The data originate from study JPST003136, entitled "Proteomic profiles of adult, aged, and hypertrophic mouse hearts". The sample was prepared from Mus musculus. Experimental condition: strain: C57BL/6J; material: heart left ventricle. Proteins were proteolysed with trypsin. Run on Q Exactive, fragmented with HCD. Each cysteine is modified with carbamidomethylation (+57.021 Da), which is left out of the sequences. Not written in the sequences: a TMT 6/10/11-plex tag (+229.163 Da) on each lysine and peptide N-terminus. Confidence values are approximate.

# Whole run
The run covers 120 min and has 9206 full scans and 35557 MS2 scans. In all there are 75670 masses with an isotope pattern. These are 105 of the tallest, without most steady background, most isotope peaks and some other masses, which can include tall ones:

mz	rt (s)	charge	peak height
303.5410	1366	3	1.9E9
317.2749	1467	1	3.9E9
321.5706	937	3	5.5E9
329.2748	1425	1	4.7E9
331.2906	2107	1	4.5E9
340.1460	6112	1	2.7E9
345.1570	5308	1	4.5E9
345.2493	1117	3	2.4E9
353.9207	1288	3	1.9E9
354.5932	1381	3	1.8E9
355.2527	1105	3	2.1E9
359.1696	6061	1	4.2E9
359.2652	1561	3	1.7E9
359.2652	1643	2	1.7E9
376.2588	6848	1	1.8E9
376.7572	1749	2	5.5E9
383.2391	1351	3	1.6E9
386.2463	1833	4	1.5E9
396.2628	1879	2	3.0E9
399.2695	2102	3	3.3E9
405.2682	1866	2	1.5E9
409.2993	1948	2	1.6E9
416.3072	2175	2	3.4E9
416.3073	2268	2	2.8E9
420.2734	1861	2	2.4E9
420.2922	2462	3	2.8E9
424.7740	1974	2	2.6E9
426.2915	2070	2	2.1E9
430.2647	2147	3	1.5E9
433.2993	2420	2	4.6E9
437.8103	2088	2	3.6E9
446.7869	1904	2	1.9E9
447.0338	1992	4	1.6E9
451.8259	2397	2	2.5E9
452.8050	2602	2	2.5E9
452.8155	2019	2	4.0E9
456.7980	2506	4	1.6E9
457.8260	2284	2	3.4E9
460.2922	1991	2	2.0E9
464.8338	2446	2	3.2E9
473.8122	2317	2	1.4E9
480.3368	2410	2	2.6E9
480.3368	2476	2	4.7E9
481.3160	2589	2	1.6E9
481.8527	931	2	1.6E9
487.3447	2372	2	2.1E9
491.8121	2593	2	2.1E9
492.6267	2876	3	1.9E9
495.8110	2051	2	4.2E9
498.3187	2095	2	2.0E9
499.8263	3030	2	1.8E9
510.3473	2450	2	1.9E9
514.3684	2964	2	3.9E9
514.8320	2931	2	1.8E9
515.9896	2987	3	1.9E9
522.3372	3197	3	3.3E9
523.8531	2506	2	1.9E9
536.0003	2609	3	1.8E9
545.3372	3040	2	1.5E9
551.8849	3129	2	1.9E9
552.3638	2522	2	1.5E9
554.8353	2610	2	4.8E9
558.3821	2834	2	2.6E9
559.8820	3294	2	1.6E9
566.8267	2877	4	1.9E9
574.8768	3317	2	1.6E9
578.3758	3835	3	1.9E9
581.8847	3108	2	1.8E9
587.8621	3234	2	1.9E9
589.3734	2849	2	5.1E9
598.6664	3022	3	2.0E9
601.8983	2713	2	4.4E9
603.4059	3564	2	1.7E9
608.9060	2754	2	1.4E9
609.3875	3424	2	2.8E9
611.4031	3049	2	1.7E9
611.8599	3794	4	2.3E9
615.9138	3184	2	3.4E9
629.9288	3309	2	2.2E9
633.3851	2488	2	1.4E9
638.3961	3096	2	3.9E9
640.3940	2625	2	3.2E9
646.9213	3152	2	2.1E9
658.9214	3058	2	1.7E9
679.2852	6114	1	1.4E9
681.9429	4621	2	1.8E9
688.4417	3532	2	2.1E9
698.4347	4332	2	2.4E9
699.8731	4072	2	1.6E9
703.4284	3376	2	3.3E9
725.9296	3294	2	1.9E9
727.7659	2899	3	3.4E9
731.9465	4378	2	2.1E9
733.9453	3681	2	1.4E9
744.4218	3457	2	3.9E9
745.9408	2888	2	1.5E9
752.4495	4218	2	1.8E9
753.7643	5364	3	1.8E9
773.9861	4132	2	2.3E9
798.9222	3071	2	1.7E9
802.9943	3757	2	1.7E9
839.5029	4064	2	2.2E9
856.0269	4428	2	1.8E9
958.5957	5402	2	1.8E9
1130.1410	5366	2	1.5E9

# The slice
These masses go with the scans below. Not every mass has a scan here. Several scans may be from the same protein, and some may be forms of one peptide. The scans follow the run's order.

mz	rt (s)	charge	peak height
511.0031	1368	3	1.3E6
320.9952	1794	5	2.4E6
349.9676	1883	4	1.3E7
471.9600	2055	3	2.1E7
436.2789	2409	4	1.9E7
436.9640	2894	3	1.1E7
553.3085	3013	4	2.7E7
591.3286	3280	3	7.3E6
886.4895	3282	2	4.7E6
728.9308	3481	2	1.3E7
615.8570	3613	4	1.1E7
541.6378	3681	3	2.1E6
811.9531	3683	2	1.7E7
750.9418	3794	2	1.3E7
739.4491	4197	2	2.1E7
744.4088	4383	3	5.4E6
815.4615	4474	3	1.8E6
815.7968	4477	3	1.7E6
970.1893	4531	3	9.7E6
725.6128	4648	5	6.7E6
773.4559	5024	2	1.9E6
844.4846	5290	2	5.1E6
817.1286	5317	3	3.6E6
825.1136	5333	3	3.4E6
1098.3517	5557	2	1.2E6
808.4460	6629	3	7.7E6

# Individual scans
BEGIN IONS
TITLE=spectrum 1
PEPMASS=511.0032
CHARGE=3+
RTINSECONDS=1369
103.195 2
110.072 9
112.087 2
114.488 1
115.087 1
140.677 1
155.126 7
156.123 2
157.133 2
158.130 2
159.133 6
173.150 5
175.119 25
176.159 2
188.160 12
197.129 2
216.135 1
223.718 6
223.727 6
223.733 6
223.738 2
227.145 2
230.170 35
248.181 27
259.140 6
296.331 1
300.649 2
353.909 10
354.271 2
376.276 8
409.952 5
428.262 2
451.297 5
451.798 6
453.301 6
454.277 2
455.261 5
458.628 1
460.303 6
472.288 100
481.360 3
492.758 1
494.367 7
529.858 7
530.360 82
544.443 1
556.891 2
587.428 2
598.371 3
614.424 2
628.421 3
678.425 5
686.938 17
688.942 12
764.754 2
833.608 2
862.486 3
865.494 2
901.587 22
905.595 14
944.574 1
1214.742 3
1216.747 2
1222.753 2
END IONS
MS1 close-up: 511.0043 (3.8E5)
Candidate: KKDPVTR
Match confidence: 45%
Protein: Oxysterol-binding protein 1 (Osbp, Q3B7Z2), if the peptide is right
Assigned peaks:
* 112.087 = immonium R-NH3
* 175.119 = y1
* 197.129 = int. PV
* 230.170 = whole tag
* 259.140 = y2-NH3
* 454.277 = y4-H2O
* 455.261 = y4-NH3
* 472.288 = y4
* 530.360 = b3++
* 587.428 = b1
* 628.421 = b5++
* 944.574 = y6

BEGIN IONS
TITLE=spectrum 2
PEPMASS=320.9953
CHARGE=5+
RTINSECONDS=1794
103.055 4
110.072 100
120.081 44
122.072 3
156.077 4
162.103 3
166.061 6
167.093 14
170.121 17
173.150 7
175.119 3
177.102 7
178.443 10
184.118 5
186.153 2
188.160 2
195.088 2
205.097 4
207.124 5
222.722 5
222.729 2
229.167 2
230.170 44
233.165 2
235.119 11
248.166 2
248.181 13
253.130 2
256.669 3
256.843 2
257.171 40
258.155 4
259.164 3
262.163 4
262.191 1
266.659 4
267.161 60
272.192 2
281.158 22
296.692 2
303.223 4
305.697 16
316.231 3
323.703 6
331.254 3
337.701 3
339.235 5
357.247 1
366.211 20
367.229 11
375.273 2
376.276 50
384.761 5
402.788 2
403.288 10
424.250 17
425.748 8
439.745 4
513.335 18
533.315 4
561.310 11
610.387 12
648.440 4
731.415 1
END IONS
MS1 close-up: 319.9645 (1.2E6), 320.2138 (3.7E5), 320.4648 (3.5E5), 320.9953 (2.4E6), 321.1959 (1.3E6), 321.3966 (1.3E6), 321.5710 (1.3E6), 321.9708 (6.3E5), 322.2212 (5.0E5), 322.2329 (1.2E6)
Candidate: HGHLGFLPHK
Match confidence: 99%
Protein: Large ribosomal subunit protein uL3-like (Rpl3l, E9PWZ3)
Assigned peaks:
* 110.072 = immonium H
* 120.081 = immonium F
* 167.093 = int. GH-CO
* 177.102 = int. GF-CO
* 184.118 = b1++
* 195.088 = int. GH
* 205.097 = int. GF
* 207.124 = int. PH-CO
* 230.170 = whole tag
* 235.119 = int. PH
* 257.171 = y2++
* 281.158 = b3++
* 305.697 = y3++
* 337.701 = b4++
* 339.235 = a1
* 366.211 = b5++
* 367.229 = b1
* 376.276 = y1
* 424.250 = b2
* 439.745 = b6++
* 513.335 = y2
* 533.315 = a3
* 561.310 = b3
* 610.387 = y3
* 731.415 = b5

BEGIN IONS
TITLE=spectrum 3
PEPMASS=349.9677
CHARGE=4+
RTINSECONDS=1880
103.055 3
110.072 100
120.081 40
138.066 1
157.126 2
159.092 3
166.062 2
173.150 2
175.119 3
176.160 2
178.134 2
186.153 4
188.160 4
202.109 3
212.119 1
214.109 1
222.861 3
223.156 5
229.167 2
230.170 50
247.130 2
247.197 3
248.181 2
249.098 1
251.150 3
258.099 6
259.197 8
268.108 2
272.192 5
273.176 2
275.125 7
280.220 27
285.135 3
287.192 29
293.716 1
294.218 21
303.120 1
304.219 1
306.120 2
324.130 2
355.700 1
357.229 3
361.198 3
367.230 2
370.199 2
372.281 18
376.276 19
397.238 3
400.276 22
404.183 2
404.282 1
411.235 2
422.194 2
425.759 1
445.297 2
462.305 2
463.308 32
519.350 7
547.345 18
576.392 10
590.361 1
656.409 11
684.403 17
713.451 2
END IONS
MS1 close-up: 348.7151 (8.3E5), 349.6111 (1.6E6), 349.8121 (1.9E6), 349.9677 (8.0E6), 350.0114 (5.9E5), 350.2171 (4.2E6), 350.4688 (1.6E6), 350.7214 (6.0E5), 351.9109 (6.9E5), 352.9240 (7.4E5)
Candidate: GLFHHISK
Match confidence: 99%
Protein: Malonyl-CoA decarboxylase, mitochondrial (Mlycd, Q99J39)
Assigned peaks:
* 110.072 = immonium H
* 120.081 = immonium F
* 223.156 = y2-H2O++
* 230.170 = whole tag
* 247.130 = int. HH-CO
* 251.150 = int. HI
* 259.197 = a1
* 275.125 = int. HH
* 285.135 = int. FH
* 287.192 = b1
* 357.229 = y4++
* 372.281 = a2
* 376.276 = y1
* 400.276 = b2
* 411.235 = b5++
* 422.194 = int. FHH
* 425.759 = y5++
* 445.297 = y2-H2O
* 463.308 = y2
* 519.350 = a3
* 547.345 = b3
* 576.392 = y3
* 656.409 = a4
* 684.403 = b4
* 713.451 = y4

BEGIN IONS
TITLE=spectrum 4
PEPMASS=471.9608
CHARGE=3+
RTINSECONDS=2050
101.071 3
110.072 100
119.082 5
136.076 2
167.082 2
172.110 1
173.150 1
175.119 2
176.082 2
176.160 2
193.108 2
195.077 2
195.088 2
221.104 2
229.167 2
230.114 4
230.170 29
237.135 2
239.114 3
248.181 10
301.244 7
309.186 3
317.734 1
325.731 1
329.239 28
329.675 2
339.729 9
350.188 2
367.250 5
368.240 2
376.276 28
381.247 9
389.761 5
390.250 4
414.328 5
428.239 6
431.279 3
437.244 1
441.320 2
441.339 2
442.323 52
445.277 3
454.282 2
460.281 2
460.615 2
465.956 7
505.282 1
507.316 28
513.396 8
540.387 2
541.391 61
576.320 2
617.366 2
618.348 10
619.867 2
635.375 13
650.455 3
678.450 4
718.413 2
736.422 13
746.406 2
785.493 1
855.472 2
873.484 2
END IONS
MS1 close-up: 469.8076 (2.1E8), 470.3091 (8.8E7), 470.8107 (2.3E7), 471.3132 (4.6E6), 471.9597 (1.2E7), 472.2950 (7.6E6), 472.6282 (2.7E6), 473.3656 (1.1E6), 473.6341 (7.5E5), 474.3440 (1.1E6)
Candidate: VIVHTQMK
Match confidence: 99%
Protein: Large ribosomal subunit protein uL3-like (Rpl3l, E9PWZ3)
Assigned peaks:
* 101.071 = immonium Q
* 110.072 = immonium H
* 221.104 = int. HT-H2O
* 230.114 = int. TQ
* 230.170 = whole tag
* 237.135 = int. VH
* 239.114 = int. HT
* 301.244 = a1
* 329.239 = b1
* 339.729 = b4++
* 376.276 = y1
* 381.247 = b5-H2O++
* 390.250 = b5++
* 414.328 = a2
* 428.239 = y5-H2O++
* 437.244 = y5++
* 442.323 = b2
* 445.277 = b6-H2O++
* 454.282 = b6++
* 465.956 = parent-H2O+++
* 507.316 = y2
* 513.396 = a3
* 541.391 = b3
* 617.366 = y3-H2O
* 618.348 = y3-NH3
* 635.375 = y3
* 650.455 = a4
* 678.450 = b4
* 718.413 = y4-H2O
* 736.422 = y4
* 855.472 = y5-H2O
* 873.484 = y5

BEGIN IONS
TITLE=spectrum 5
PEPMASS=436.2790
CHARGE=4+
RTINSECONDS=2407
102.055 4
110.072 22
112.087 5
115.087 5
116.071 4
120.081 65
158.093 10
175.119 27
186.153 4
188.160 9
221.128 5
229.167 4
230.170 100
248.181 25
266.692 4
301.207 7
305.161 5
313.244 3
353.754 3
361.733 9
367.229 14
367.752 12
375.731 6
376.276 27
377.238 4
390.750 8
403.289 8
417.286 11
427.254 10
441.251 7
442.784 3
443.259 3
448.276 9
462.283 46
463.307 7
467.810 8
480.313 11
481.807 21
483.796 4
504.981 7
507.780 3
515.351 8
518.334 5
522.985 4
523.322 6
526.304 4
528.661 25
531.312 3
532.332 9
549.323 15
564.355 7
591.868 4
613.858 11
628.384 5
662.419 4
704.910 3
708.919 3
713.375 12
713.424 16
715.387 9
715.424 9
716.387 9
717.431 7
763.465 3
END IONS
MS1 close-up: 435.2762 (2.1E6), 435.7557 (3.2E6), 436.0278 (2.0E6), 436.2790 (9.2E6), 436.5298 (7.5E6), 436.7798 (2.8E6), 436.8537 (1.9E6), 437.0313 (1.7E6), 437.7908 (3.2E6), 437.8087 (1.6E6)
Candidate: FKVETFRK
Match confidence: 99%
Protein: Phosphatidylethanolamine-binding protein 1 (Pebp1, P70296)
Assigned peaks:
* 102.055 = immonium E
* 112.087 = immonium R-NH3
* 120.081 = immonium F
* 230.170 = whole tag
* 266.692 = y2++
* 367.752 = b2++
* 376.276 = y1
* 377.238 = b1
* 390.750 = y4++
* 417.286 = b3++
* 481.807 = b4++
* 515.351 = y2-NH3
* 523.322 = b5-H2O++
* 532.332 = b5++
* 662.419 = y3-NH3
* 763.465 = y4-NH3

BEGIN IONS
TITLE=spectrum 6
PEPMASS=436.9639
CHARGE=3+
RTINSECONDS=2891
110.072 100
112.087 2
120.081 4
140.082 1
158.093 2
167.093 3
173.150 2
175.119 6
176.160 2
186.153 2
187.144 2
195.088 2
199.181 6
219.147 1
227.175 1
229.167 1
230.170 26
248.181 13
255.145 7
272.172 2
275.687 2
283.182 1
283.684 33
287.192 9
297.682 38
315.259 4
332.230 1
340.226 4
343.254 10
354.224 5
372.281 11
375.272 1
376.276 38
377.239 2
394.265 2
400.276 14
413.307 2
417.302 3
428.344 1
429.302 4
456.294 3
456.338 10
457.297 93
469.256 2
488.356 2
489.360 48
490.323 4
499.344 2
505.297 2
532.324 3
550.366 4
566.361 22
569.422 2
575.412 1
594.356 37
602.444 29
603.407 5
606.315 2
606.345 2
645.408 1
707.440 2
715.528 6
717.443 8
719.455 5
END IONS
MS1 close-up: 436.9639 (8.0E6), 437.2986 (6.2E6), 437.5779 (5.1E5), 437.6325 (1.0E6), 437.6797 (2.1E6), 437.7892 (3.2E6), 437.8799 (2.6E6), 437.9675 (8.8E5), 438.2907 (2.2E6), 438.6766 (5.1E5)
Candidate: GIGHLLLK
Match confidence: 99%
Protein: D-glutamate cyclase, mitochondrial (Dglucy, Q8BH86)
Assigned peaks:
* 110.072 = immonium H
* 167.093 = int. GH-CO
* 195.088 = int. GH
* 199.181 = int. LL-CO
* 227.175 = int. LL
* 230.170 = whole tag
* 287.192 = b1
* 297.682 = b4++
* 354.224 = b5++
* 372.281 = a2
* 376.276 = y1
* 400.276 = b2
* 429.302 = a3
* 457.297 = b3
* 489.360 = y2
* 566.361 = a4
* 594.356 = b4
* 602.444 = y3
* 707.440 = b5
* 715.528 = y4

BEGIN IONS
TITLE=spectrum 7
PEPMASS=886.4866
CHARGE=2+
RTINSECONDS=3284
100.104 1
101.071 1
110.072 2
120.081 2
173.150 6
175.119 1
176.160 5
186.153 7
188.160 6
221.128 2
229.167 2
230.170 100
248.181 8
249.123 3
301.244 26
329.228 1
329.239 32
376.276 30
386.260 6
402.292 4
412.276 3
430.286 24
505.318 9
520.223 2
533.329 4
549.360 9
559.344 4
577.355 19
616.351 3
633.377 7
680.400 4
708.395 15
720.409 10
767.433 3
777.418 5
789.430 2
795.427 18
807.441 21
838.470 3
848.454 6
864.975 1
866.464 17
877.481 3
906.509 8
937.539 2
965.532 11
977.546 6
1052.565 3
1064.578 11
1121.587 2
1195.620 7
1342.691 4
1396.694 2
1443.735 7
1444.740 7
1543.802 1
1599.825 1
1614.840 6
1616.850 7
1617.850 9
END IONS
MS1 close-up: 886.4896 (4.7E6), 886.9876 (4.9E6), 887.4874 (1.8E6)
Candidate: VTFMSAVSSQEK
Match confidence: 99%
Protein: Leucyl-cystinyl aminopeptidase (Lnpep, Q8C129)
Assigned peaks:
* 101.071 = immonium Q
* 120.081 = immonium F
* 221.128 = int. TF-CO
* 230.170 = whole tag
* 249.123 = int. TF
* 301.244 = a1
* 329.239 = b1
* 376.276 = y1
* 402.292 = a2
* 412.276 = b2-H2O
* 430.286 = b2
* 505.318 = y2
* 549.360 = a3
* 559.344 = b3-H2O
* 577.355 = b3
* 616.351 = y3-NH3
* 633.377 = y3
* 680.400 = a4
* 708.395 = b4
* 720.409 = y4
* 767.433 = a5
* 777.418 = b5-H2O
* 789.430 = y5-H2O
* 795.427 = b5
* 807.441 = y5
* 838.470 = a6
* 848.454 = b6-H2O
* 866.464 = b6
* 877.481 = parent-H2O++
* 906.509 = y6
* 937.539 = a7
* 965.532 = b7
* 977.546 = y7
* 1052.565 = b8
* 1064.578 = y8
* 1121.587 = b9-H2O
* 1195.620 = y9
* 1342.691 = y10
* 1396.694 = b11
* 1443.735 = y11
* 1444.740 = y11 isotope

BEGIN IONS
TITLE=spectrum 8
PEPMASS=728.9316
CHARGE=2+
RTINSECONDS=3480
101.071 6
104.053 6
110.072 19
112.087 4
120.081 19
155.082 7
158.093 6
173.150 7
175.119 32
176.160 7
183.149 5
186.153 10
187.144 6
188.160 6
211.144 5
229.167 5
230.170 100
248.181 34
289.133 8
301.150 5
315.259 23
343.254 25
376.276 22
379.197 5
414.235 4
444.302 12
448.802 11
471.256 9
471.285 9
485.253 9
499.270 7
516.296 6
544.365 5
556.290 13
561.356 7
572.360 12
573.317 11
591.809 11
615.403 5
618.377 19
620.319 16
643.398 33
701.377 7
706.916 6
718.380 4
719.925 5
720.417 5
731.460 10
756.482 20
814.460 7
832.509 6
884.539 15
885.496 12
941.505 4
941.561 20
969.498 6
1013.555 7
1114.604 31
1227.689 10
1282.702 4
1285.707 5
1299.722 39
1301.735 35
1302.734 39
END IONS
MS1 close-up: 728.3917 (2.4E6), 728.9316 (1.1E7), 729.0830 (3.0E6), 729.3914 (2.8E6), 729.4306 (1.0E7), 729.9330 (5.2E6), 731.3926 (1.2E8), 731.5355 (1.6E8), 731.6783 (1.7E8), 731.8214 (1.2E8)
Candidate: LTQALQGPLMR
Match confidence: 99%
Protein: Malonyl-CoA decarboxylase, mitochondrial (Mlycd, Q99J39)
Assigned peaks:
* 101.071 = immonium Q
* 104.053 = immonium M
* 112.087 = immonium R-NH3
* 158.093 = y1-NH3
* 175.119 = y1
* 230.170 = whole tag
* 289.133 = y2-NH3
* 301.150 = int. TQA
* 315.259 = a1
* 343.254 = b1
* 414.235 = int. TQAL
* 444.302 = b2
* 499.270 = y4-NH3
* 516.296 = y4
* 544.365 = a3
* 556.290 = y5-NH3
* 572.360 = b3
* 573.317 = y5
* 615.403 = a4
* 643.398 = b4
* 701.377 = y6
* 719.925 = parent-H2O++
* 720.417 = parent-NH3++
* 756.482 = b5
* 814.460 = y7
* 884.539 = b6
* 885.496 = y8
* 941.561 = b7
* 1013.555 = y9
* 1114.604 = y10

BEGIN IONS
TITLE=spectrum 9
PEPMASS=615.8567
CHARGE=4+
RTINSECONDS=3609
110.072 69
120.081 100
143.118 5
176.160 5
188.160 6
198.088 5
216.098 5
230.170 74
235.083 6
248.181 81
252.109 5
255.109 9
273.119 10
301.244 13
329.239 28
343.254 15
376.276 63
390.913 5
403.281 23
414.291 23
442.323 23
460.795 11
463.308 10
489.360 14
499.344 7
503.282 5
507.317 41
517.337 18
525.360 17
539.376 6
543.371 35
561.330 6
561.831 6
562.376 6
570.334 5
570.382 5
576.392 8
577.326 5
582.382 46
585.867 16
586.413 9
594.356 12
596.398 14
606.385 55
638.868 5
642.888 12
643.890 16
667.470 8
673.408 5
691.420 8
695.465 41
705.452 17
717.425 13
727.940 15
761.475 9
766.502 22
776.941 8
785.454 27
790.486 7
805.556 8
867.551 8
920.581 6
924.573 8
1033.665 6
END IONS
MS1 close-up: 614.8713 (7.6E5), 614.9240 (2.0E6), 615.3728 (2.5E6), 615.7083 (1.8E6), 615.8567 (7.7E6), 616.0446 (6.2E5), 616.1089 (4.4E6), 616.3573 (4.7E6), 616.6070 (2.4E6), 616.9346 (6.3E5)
Candidate: unassigned

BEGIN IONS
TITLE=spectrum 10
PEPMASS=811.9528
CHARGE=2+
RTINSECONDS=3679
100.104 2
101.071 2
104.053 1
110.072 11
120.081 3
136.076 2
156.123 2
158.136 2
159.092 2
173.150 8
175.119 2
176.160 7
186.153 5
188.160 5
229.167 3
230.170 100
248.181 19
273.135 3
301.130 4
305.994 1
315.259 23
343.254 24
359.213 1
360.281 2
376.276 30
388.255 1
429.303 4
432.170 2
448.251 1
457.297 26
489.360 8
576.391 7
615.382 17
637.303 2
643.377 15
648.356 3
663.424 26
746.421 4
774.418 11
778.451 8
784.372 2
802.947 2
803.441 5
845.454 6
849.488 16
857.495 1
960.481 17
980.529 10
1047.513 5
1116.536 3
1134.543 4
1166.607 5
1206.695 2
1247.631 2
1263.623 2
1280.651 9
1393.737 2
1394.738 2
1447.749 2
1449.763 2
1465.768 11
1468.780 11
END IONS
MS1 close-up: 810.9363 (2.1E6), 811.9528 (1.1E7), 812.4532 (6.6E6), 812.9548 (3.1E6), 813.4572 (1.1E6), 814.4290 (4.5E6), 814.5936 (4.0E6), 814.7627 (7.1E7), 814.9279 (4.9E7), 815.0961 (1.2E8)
Candidate: INWMADSSLK
Match confidence: 99%
Protein: Malonyl-CoA decarboxylase, mitochondrial (Mlycd, Q99J39)
Assigned peaks:
* 104.053 = immonium M
* 159.092 = immonium W
* 230.170 = whole tag
* 273.135 = int. NW-CO
* 301.130 = int. NW
* 315.259 = a1
* 343.254 = b1
* 376.276 = y1
* 429.303 = a2
* 432.170 = int. NWM
* 457.297 = b2
* 489.360 = y2
* 576.391 = y3
* 615.382 = a3
* 643.377 = b3
* 663.424 = y4
* 746.421 = a4
* 774.418 = b4
* 778.451 = y5
* 802.947 = parent-H2O++
* 803.441 = parent-NH3++
* 845.454 = b5
* 849.488 = y6
* 960.481 = b6
* 980.529 = y7
* 1047.513 = b7
* 1116.536 = b8-H2O
* 1134.543 = b8
* 1166.607 = y8
* 1247.631 = b9
* 1263.623 = y9-NH3
* 1280.651 = y9

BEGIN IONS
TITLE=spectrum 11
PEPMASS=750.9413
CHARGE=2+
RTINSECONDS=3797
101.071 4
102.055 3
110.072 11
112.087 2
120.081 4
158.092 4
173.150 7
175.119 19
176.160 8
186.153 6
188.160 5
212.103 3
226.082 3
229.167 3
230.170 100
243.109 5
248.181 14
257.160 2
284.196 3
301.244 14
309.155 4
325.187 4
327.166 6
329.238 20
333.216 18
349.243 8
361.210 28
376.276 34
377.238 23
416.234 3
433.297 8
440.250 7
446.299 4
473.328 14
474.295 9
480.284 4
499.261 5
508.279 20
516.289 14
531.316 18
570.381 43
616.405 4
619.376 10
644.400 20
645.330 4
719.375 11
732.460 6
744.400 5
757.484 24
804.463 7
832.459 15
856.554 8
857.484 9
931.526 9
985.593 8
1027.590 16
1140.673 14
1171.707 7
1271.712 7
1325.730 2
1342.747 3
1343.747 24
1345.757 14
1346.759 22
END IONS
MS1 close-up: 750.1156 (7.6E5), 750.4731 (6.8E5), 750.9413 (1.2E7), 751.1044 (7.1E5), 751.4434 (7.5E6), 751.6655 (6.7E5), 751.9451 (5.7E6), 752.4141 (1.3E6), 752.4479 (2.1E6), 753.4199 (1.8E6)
Candidate: MLGILVENQVR
Match confidence: 99%
Protein: D-glutamate cyclase, mitochondrial (Dglucy, Q8BH86)
Assigned peaks:
* 101.071 = immonium Q
* 102.055 = immonium E
* 112.087 = immonium R-NH3
* 158.092 = y1-NH3
* 175.119 = y1
* 230.170 = whole tag
* 257.160 = y2-NH3
* 284.196 = int. LGI
* 333.216 = a1
* 361.210 = b1
* 446.299 = a2
* 474.295 = b2
* 499.261 = y4-NH3
* 516.289 = y4
* 531.316 = b3
* 616.405 = a4
* 644.400 = b4
* 645.330 = y5
* 744.400 = y6
* 757.484 = b5
* 856.554 = b6
* 857.484 = y7
* 985.593 = b7
* 1027.590 = y9
* 1140.673 = y10

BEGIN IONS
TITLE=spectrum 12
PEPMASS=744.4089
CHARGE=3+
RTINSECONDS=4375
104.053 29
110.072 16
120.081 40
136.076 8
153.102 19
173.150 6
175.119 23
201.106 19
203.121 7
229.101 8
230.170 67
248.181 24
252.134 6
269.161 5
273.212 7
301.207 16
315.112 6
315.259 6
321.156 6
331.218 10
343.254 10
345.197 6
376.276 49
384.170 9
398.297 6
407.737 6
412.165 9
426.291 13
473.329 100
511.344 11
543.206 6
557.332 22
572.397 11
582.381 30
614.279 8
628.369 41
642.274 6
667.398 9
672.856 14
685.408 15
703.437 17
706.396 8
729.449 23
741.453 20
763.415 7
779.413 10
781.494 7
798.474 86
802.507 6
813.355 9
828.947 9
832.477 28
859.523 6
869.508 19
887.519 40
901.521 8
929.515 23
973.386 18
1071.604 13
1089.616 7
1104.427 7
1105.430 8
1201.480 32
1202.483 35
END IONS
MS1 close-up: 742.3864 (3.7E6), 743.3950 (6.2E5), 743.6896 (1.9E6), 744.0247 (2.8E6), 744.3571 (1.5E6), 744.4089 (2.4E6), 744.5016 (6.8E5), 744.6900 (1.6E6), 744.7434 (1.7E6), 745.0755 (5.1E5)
Candidate: APLAFASPPGCMVMVPK
Match confidence: 99%
Protein: D-glutamate cyclase, mitochondrial (Dglucy, Q8BH86)
Assigned peaks:
* 104.053 = immonium M
* 120.081 = immonium F
* 230.170 = whole tag
* 252.134 = int. PPG
* 273.212 = a1
* 301.207 = b1
* 315.112 = int. PGC
* 376.276 = y1
* 412.165 = int. PPGC
* 473.329 = y2
* 511.344 = b3
* 543.206 = int. PPGCM
* 572.397 = y3
* 582.381 = b4
* 642.274 = int. PPGCMV
* 672.856 = y10++
* 703.437 = y4
* 729.449 = b5
* 802.507 = y5
* 859.523 = a7
* 869.508 = b7-H2O
* 887.519 = b7

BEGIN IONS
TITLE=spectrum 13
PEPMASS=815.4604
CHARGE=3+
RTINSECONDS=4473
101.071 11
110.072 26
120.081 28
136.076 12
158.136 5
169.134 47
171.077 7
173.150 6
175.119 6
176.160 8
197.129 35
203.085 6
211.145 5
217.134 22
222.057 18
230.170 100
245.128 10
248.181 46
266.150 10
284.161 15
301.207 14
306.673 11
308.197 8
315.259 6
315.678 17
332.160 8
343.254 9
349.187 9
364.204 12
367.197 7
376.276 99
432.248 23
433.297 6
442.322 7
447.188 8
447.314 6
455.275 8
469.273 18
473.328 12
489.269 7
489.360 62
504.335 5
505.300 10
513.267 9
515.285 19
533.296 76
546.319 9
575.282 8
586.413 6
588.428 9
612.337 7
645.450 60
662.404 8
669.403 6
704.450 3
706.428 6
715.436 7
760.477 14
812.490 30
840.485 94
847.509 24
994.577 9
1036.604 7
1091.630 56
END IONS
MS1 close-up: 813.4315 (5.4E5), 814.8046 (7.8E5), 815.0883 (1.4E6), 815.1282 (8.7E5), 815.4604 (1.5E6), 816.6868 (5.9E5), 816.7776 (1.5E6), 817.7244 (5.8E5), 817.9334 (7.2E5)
Candidate: AMTPPLPVSTQPFSN(deam)GVLK selected as M+1
Match confidence: 90%
Protein: A-kinase anchor protein 1, mitochondrial (Akap1, O08715)
Assigned peaks:
* 101.071 = immonium Q
* 120.081 = immonium F
* 169.134 = int. PV-CO
* 197.129 = int. PV
* 211.145 = int. PL
* 217.134 = int. PF-CO
* 230.170 = whole tag
* 245.128 = int. PF
* 266.150 = int. PVS-H2O
* 284.161 = int. PVS
* 301.207 = b1
* 308.197 = int. PPL
* 332.160 = int. PFS
* 376.276 = y1
* 432.248 = b2
* 447.188 = int. PFSN(deam)
* 489.360 = y2
* 505.300 = a3
* 513.267 = int. PVSTQ
* 515.285 = b3-H2O
* 533.296 = b3
* 546.319 = y8++
* 588.428 = y3
* 612.337 = b4-H2O
* 645.450 = y4
* 760.477 = y5
* 812.490 = a6
* 840.485 = b6
* 847.509 = y6
* 994.577 = y7
* 1036.604 = b8
* 1091.630 = y8

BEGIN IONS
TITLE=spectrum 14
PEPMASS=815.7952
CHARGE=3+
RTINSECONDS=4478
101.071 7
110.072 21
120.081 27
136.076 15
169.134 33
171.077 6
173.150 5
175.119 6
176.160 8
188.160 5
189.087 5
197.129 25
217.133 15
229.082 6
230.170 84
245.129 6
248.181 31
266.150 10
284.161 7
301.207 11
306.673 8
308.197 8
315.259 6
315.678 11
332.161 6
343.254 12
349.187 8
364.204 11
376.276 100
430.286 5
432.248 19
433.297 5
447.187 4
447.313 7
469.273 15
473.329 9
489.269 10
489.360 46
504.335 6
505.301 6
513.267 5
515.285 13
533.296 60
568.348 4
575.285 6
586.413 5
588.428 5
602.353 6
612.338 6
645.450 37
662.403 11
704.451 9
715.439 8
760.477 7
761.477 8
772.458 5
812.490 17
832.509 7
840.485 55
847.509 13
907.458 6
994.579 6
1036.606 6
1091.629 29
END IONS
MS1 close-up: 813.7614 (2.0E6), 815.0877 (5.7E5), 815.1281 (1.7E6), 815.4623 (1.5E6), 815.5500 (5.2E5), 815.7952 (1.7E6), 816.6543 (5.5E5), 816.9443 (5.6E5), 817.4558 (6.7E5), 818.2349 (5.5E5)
Candidate: AMTPPLPVSTQPFSN(deam)GVLK selected as M+2
Match confidence: 90%
Protein: A-kinase anchor protein 1, mitochondrial (Akap1, O08715)
Assigned peaks:
* 101.071 = immonium Q
* 120.081 = immonium F
* 169.134 = int. PV-CO
* 171.077 = int. ST-H2O
* 189.087 = int. ST
* 197.129 = int. PV
* 217.133 = int. PF-CO
* 230.170 = whole tag
* 245.129 = int. PF
* 266.150 = int. PVS-H2O
* 284.161 = int. PVS
* 301.207 = b1
* 308.197 = int. PPL
* 332.161 = int. PFS
* 376.276 = y1
* 432.248 = b2
* 447.187 = int. PFSN(deam)
* 489.360 = y2
* 505.301 = a3
* 513.267 = int. PVSTQ
* 515.285 = b3-H2O
* 533.296 = b3
* 588.428 = y3
* 612.338 = b4-H2O
* 645.450 = y4
* 760.477 = y5
* 761.477 = y5 isotope
* 812.490 = a6
* 840.485 = b6
* 847.509 = y6
* 994.579 = y7
* 1036.606 = b8
* 1091.629 = y8

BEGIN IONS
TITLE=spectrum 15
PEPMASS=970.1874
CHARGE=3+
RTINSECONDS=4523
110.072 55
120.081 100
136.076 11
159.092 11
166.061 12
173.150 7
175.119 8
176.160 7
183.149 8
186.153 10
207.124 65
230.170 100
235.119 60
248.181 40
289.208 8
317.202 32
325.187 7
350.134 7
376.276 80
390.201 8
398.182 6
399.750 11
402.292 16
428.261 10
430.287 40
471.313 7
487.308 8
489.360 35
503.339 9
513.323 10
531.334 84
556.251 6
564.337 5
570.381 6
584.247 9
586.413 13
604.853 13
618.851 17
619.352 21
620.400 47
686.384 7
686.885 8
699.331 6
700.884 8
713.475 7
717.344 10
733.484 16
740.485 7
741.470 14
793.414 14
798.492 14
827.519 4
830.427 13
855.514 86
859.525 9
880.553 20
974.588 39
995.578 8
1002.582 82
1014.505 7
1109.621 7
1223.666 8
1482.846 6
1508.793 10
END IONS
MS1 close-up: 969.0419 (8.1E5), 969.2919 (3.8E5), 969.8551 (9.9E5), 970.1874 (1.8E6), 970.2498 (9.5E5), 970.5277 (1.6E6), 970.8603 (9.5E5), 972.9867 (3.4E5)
Candidate: SITPLGGFPHYGEVNNDFIMLK selected as M+1
Match confidence: 99%
Protein: Large ribosomal subunit protein uL3-like (Rpl3l, E9PWZ3)
Assigned peaks:
* 110.072 = immonium H
* 120.081 = immonium F
* 136.076 = immonium Y
* 207.124 = int. PH-CO
* 230.170 = whole tag
* 235.119 = int. PH
* 289.208 = a1
* 317.202 = b1
* 325.187 = int. PLGG
* 350.134 = int. YGE
* 376.276 = y1
* 398.182 = int. PHY
* 402.292 = a2
* 430.287 = b2
* 489.360 = y2
* 503.339 = a3
* 513.323 = b3-H2O
* 531.334 = b3
* 584.247 = int. PHYGE
* 618.851 = b10++
* 619.352 = b10++ isotope
* 620.400 = y3
* 713.475 = a5
* 733.484 = y4
* 741.470 = b5
* 793.414 = b13++
* 798.492 = b6
* 827.519 = a7
* 855.514 = b7
* 880.553 = y5
* 974.588 = a8
* 995.578 = y6
* 1002.582 = b8
* 1014.505 = b17++
* 1109.621 = y7
* 1223.666 = y8
* 1508.793 = y11

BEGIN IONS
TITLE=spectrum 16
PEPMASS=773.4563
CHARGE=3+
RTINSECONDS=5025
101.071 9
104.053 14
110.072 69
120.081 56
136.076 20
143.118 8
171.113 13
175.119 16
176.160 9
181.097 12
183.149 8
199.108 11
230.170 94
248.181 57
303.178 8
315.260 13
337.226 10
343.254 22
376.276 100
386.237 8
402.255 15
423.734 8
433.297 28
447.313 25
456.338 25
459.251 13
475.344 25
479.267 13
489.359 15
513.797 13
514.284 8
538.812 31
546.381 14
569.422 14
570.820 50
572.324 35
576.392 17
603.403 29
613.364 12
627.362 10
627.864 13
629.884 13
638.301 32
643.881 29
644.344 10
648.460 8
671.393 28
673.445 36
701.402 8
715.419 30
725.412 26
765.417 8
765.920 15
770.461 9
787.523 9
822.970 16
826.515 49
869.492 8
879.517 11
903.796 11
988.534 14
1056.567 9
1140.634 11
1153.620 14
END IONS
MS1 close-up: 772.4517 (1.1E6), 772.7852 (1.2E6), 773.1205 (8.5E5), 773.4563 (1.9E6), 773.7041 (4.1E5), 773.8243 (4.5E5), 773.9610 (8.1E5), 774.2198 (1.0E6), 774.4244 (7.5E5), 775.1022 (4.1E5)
Candidate: DRANLINNIFELAGLGK selected as M+2
Match confidence: 99%
Protein: Leucyl-cystinyl aminopeptidase (Lnpep, Q8C129)
Assigned peaks:
* 120.081 = immonium F
* 230.170 = whole tag
* 376.276 = y1
* 433.297 = y2
* 513.797 = b7++
* 546.381 = y3
* 570.820 = b8++
* 603.403 = y4
* 627.362 = b9++
* 627.864 = b9++ isotope
* 765.417 = b11++
* 765.920 = b11++ isotope
* 787.523 = y6
* 1140.634 = b8

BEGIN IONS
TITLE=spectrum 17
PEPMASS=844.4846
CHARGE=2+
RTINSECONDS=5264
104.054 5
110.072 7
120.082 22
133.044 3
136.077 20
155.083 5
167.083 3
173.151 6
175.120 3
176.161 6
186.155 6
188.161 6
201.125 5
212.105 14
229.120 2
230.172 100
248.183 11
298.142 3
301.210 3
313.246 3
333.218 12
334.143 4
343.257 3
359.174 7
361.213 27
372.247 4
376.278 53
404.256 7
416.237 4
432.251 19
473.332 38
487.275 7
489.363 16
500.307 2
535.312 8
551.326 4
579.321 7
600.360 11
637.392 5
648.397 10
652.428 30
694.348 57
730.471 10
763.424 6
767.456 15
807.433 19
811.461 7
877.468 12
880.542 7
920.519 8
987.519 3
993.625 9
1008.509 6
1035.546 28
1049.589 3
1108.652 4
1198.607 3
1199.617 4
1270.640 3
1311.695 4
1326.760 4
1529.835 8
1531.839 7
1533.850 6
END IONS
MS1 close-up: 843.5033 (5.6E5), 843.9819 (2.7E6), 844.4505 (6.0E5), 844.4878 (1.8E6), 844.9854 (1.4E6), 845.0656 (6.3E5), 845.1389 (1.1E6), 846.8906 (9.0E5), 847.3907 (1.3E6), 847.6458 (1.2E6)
Candidate: MAFDLIDYLK selected as M+1
Match confidence: 99%
Protein: Leucyl-cystinyl aminopeptidase (Lnpep, Q8C129)
Assigned peaks:
* 104.054 = immonium M
* 120.082 = immonium F
* 136.077 = immonium Y
* 201.125 = int. DL-CO
* 229.120 = int. DL
* 230.172 = whole tag
* 333.218 = a1
* 334.143 = int. AFD
* 361.213 = b1
* 376.278 = y1
* 404.256 = a2
* 432.251 = b2
* 489.363 = y2
* 551.326 = a3
* 579.321 = b3
* 652.428 = y3
* 694.348 = b4
* 767.456 = y4
* 807.433 = b5
* 880.542 = y5
* 920.519 = b6
* 993.625 = y6
* 1035.546 = b7
* 1108.652 = y7
* 1198.607 = b8
* 1199.617 = b8 isotope
* 1311.695 = b9
* 1326.760 = y9

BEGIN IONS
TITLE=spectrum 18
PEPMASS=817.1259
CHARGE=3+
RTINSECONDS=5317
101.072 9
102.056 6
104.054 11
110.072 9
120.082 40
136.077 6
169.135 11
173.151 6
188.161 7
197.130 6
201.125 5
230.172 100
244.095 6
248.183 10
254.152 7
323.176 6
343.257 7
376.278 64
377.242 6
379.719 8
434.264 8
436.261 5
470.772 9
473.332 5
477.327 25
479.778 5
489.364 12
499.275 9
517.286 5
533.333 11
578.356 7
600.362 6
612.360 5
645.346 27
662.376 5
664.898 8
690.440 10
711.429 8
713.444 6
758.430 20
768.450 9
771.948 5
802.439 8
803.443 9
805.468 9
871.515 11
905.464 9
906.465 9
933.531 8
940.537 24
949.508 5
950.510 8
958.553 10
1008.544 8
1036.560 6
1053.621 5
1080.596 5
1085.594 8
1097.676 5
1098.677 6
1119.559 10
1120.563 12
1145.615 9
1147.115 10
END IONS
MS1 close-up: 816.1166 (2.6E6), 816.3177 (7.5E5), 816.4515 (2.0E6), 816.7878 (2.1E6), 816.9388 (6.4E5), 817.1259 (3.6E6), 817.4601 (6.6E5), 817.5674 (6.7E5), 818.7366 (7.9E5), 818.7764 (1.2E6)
Candidate: ASEQILSLVAQFQN(deam)NSKL
Match confidence: 95%
Protein: Malonyl-CoA decarboxylase, mitochondrial (Mlycd, Q99J39)
Assigned peaks:
* 101.072 = immonium Q
* 102.056 = immonium E
* 120.082 = immonium F
* 230.172 = whole tag
* 489.364 = y2
* 499.275 = b3-H2O
* 517.286 = b3
* 645.346 = b4
* 690.440 = y4
* 758.430 = b5
* 805.468 = y5
* 871.515 = b6
* 933.531 = y6
* 940.537 = b7-H2O
* 958.553 = b7
* 1053.621 = b8-H2O
* 1080.596 = y7

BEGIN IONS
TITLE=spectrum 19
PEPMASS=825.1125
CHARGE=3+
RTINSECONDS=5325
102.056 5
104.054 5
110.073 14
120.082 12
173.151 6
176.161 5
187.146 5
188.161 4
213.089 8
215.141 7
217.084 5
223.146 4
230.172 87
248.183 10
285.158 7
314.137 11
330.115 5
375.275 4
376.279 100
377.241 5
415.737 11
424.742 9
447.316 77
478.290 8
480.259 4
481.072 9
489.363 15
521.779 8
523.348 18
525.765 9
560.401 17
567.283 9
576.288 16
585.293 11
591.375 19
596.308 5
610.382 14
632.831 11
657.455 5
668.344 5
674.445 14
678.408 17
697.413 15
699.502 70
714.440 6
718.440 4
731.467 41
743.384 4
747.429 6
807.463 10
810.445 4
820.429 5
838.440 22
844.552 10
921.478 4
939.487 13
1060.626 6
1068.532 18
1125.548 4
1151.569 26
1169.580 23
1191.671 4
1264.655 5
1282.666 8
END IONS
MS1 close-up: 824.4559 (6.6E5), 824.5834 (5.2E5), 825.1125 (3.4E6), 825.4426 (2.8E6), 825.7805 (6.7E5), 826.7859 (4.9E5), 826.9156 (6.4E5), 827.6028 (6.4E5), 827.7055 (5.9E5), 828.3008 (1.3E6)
Candidate: FTLSCTETLMSELGNIAK
Match confidence: 90%
Protein: Guanine deaminase (Gda, Q9R111)
Assigned peaks:
* 102.056 = immonium E
* 104.054 = immonium M
* 120.082 = immonium F
* 187.146 = int. TL-CO
* 215.141 = int. TL
* 217.084 = int. SE
* 230.172 = whole tag
* 285.158 = int. LGN
* 376.279 = y1
* 377.241 = b1
* 447.316 = y2
* 478.290 = b2
* 560.401 = y3
* 591.375 = b3
* 674.445 = y4
* 678.408 = b4
* 714.440 = y5-NH3
* 731.467 = y5
* 810.445 = a5
* 820.429 = b5-H2O
* 838.440 = b5
* 844.552 = y6
* 921.478 = b6-H2O
* 939.487 = b6
* 1060.626 = y8
* 1068.532 = b7
* 1151.569 = b8-H2O
* 1169.580 = b8
* 1191.671 = y9
* 1264.655 = b9-H2O
* 1282.666 = b9

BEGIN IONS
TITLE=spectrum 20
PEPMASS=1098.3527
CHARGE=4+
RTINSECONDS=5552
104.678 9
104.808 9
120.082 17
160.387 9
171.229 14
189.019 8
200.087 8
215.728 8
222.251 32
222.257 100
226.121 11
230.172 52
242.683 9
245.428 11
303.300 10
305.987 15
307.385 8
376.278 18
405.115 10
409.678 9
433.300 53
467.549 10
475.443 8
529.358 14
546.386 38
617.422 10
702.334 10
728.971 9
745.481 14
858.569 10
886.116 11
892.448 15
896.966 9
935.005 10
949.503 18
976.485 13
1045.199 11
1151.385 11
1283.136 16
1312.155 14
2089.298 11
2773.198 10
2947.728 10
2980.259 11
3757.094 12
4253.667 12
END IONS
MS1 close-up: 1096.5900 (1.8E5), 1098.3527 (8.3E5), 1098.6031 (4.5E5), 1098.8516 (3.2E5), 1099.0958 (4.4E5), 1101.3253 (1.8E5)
Candidate: SVLVTTGFPTHFNHEPPEETDGPPGAIALAAFLQALGK selected as M+2
Match confidence: 45%
Could also be: SVLVTTGFPTHFN(deam)HEPPEETDGPPGAIALAAFLQALGK selected as M+1, 15%
Protein: D-glutamate cyclase, mitochondrial (Dglucy, Q8BH86), if the peptide is right
Assigned peaks (top candidate):
* 120.082 = immonium F
* 226.121 = int. PGA
* 230.172 = whole tag
* 376.278 = y1
* 433.300 = y2
* 529.358 = b3
* 546.386 = y3
* 617.422 = y4
* 745.481 = y5
* 858.569 = y6
* 1283.136 = b21++

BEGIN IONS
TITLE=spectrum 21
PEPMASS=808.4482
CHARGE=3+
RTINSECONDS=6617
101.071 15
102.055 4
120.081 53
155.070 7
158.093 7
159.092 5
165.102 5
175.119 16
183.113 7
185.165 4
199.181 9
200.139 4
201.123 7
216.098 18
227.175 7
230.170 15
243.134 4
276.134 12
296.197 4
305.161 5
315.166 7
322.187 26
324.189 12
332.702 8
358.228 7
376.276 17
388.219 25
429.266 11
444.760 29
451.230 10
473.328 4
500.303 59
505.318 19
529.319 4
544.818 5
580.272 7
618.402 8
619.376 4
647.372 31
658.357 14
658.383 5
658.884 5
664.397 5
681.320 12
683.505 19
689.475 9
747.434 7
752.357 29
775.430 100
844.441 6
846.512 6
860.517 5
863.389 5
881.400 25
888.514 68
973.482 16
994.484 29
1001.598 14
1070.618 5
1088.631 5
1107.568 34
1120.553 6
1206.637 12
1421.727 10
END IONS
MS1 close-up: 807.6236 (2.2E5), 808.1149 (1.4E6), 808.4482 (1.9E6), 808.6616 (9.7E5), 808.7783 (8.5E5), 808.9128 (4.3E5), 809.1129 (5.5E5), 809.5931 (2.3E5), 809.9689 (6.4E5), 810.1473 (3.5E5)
Candidate: QAAFQLISQVILEATEEFR selected as M+1
Match confidence: 99%
Protein: A-kinase anchor protein 1, mitochondrial (Akap1, O08715)
Assigned peaks:
* 101.071 = immonium Q
* 102.055 = immonium E
* 120.081 = immonium F
* 158.093 = y1-NH3
* 175.119 = y1
* 183.113 = int. IS-H2O
* 199.181 = int. LI-CO
* 201.123 = int. IS
* 216.098 = int. SQ
* 227.175 = int. LI
* 230.170 = whole tag
* 243.134 = int. LE
* 276.134 = int. FQ
* 305.161 = y2-NH3
* 315.166 = int. SQV
* 322.187 = y2
* 358.228 = b1
* 429.266 = b2
* 451.230 = y3
* 500.303 = b3
* 580.272 = y4
* 619.376 = a4
* 647.372 = b4
* 681.320 = y5
* 747.434 = a5
* 752.357 = y6
* 775.430 = b5
* 860.517 = a6
* 863.389 = y7-H2O
* 881.400 = y7
* 888.514 = b6
* 994.484 = y8
* 1001.598 = b7
* 1070.618 = b8-H2O
* 1088.631 = b8
* 1107.568 = y9
* 1206.637 = y10
* 1421.727 = y12

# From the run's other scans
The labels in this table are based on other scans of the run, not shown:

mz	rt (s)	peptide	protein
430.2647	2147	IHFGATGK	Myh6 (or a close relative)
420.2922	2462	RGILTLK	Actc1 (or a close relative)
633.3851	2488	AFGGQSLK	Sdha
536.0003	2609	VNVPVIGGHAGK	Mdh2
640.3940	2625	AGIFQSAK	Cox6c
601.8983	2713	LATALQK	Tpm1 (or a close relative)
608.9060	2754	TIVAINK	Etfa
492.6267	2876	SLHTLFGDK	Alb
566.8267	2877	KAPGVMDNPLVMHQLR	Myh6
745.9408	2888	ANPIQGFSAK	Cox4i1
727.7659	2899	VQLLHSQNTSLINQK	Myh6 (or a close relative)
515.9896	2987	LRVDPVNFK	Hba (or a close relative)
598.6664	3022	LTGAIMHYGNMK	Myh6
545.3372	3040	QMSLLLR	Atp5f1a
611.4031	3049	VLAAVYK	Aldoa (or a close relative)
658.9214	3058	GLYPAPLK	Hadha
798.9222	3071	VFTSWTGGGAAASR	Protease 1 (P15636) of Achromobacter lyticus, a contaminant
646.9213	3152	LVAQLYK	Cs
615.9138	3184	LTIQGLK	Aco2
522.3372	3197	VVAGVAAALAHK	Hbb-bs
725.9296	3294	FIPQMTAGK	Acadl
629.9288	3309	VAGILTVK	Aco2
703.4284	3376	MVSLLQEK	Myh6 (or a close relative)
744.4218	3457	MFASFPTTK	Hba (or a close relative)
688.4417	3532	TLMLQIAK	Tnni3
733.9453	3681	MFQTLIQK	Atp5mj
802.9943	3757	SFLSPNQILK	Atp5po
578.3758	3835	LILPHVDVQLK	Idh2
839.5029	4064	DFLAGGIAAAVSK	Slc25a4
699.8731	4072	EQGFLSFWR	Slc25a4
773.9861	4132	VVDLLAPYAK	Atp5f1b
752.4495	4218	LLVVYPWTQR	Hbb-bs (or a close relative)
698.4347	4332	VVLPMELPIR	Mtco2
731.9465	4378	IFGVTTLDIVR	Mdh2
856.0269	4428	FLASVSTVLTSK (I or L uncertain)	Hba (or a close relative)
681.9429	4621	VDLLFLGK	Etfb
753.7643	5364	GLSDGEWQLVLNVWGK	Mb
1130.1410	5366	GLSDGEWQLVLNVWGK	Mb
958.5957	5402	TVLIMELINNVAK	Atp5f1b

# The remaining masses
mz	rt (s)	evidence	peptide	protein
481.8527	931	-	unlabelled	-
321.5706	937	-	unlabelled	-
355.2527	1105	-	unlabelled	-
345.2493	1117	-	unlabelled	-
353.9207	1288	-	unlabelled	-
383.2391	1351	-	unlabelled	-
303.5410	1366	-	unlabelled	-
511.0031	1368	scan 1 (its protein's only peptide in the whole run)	KKDPVTR (only a guess)	Osbp, if the peptide is right (rests on one peptide)
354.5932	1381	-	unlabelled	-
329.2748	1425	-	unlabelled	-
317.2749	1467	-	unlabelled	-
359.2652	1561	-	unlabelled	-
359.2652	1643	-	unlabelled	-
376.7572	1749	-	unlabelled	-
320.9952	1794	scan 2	HGHLGFLPHK	Rpl3l
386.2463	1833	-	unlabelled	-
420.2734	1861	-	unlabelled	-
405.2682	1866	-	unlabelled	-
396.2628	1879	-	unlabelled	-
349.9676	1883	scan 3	GLFHHISK	Mlycd
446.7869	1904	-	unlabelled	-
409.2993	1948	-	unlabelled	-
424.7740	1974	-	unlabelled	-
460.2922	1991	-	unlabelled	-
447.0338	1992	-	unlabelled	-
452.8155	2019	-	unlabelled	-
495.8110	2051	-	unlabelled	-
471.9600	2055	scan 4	VIVHTQMK	Rpl3l
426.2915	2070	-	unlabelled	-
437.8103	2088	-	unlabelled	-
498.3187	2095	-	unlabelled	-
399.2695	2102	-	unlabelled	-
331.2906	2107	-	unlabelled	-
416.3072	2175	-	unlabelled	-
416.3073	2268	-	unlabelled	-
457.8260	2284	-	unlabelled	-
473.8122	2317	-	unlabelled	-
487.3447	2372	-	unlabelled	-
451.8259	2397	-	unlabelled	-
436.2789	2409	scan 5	FKVETFRK	Pebp1
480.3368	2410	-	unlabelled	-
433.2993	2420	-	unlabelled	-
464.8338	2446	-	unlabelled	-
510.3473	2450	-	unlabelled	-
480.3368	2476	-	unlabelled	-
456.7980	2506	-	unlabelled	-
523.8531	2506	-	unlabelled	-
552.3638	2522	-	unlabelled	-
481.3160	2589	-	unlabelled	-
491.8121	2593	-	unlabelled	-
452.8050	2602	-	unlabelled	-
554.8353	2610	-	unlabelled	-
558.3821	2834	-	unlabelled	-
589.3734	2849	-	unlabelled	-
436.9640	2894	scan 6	GIGHLLLK	Dglucy
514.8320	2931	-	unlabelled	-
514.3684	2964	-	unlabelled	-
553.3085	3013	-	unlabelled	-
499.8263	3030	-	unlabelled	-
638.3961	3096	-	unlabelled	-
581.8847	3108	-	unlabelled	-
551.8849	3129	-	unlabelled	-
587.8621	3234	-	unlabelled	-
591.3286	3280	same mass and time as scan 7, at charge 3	VTFMSAVSSQEK	Lnpep
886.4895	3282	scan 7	VTFMSAVSSQEK	Lnpep
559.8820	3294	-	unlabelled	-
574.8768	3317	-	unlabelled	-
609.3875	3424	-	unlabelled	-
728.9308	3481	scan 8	LTQALQGPLMR	Mlycd
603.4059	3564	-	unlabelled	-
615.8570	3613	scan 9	unlabelled	-
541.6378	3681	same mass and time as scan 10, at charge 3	INWMADSSLK	Mlycd
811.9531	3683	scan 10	INWMADSSLK	Mlycd
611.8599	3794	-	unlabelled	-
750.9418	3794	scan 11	MLGILVENQVR	Dglucy
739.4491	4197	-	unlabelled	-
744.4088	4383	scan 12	APLAFASPPGCMVMVPK	Dglucy
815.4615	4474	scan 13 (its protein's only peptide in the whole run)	AMTPPLPVSTQPFSN(deam)GVLK selected as M+1	Akap1 (rests on one peptide)
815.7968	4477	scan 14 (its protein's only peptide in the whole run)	AMTPPLPVSTQPFSN(deam)GVLK selected as M+2	Akap1 (rests on one peptide)
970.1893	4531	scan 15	SITPLGGFPHYGEVNNDFIMLK selected as M+1	Rpl3l
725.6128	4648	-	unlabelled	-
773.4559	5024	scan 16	DRANLINNIFELAGLGK selected as M+2	Lnpep
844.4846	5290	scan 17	MAFDLIDYLK selected as M+1	Lnpep
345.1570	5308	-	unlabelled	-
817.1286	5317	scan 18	ASEQILSLVAQFQN(deam)NSKL	Mlycd
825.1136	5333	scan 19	FTLSCTETLMSELGNIAK	Gda
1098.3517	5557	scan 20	SVLVTTGFPTHFNHEPPEETDGPPGAIALAAFLQALGK selected as M+2 (only a guess)	Dglucy, if the peptide is right
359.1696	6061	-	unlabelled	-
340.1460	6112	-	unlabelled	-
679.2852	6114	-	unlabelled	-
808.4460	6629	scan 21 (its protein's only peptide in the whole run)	QAAFQLISQVILEATEEFR selected as M+1	Akap1 (rests on one peptide)
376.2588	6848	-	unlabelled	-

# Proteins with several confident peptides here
- Scans 2, 4 and 15: 3 peptides of Large ribosomal subunit protein uL3-like (Rpl3l, E9PWZ3). These scans cover residues 11-20, 162-169 and 313-334 of its 407 residues.
- Scans 3, 8, 10 and 18: 4 peptides of Malonyl-CoA decarboxylase, mitochondrial (Mlycd, Q99J39). These scans cover residues 138-145, 389-399, 432-441 and 475-492 of its 492 residues.
- Scans 6, 11 and 12: 3 peptides of D-glutamate cyclase, mitochondrial (Dglucy, Q8BH86). These scans cover residues 242-258, 311-318 and 572-582 of its 617 residues. Scan 20 may belong here too.
- Scans 7, 16 and 17: 3 peptides of Leucyl-cystinyl aminopeptidase (Lnpep, Q8C129). These scans cover residues 219-230, 727-743 and 748-757 of its 1025 residues.
- Scans 13, 14 and 21: 2 peptides of A-kinase anchor protein 1, mitochondrial (Akap1, O08715). These scans cover residues 308-326 and 485-503 of its 857 residues.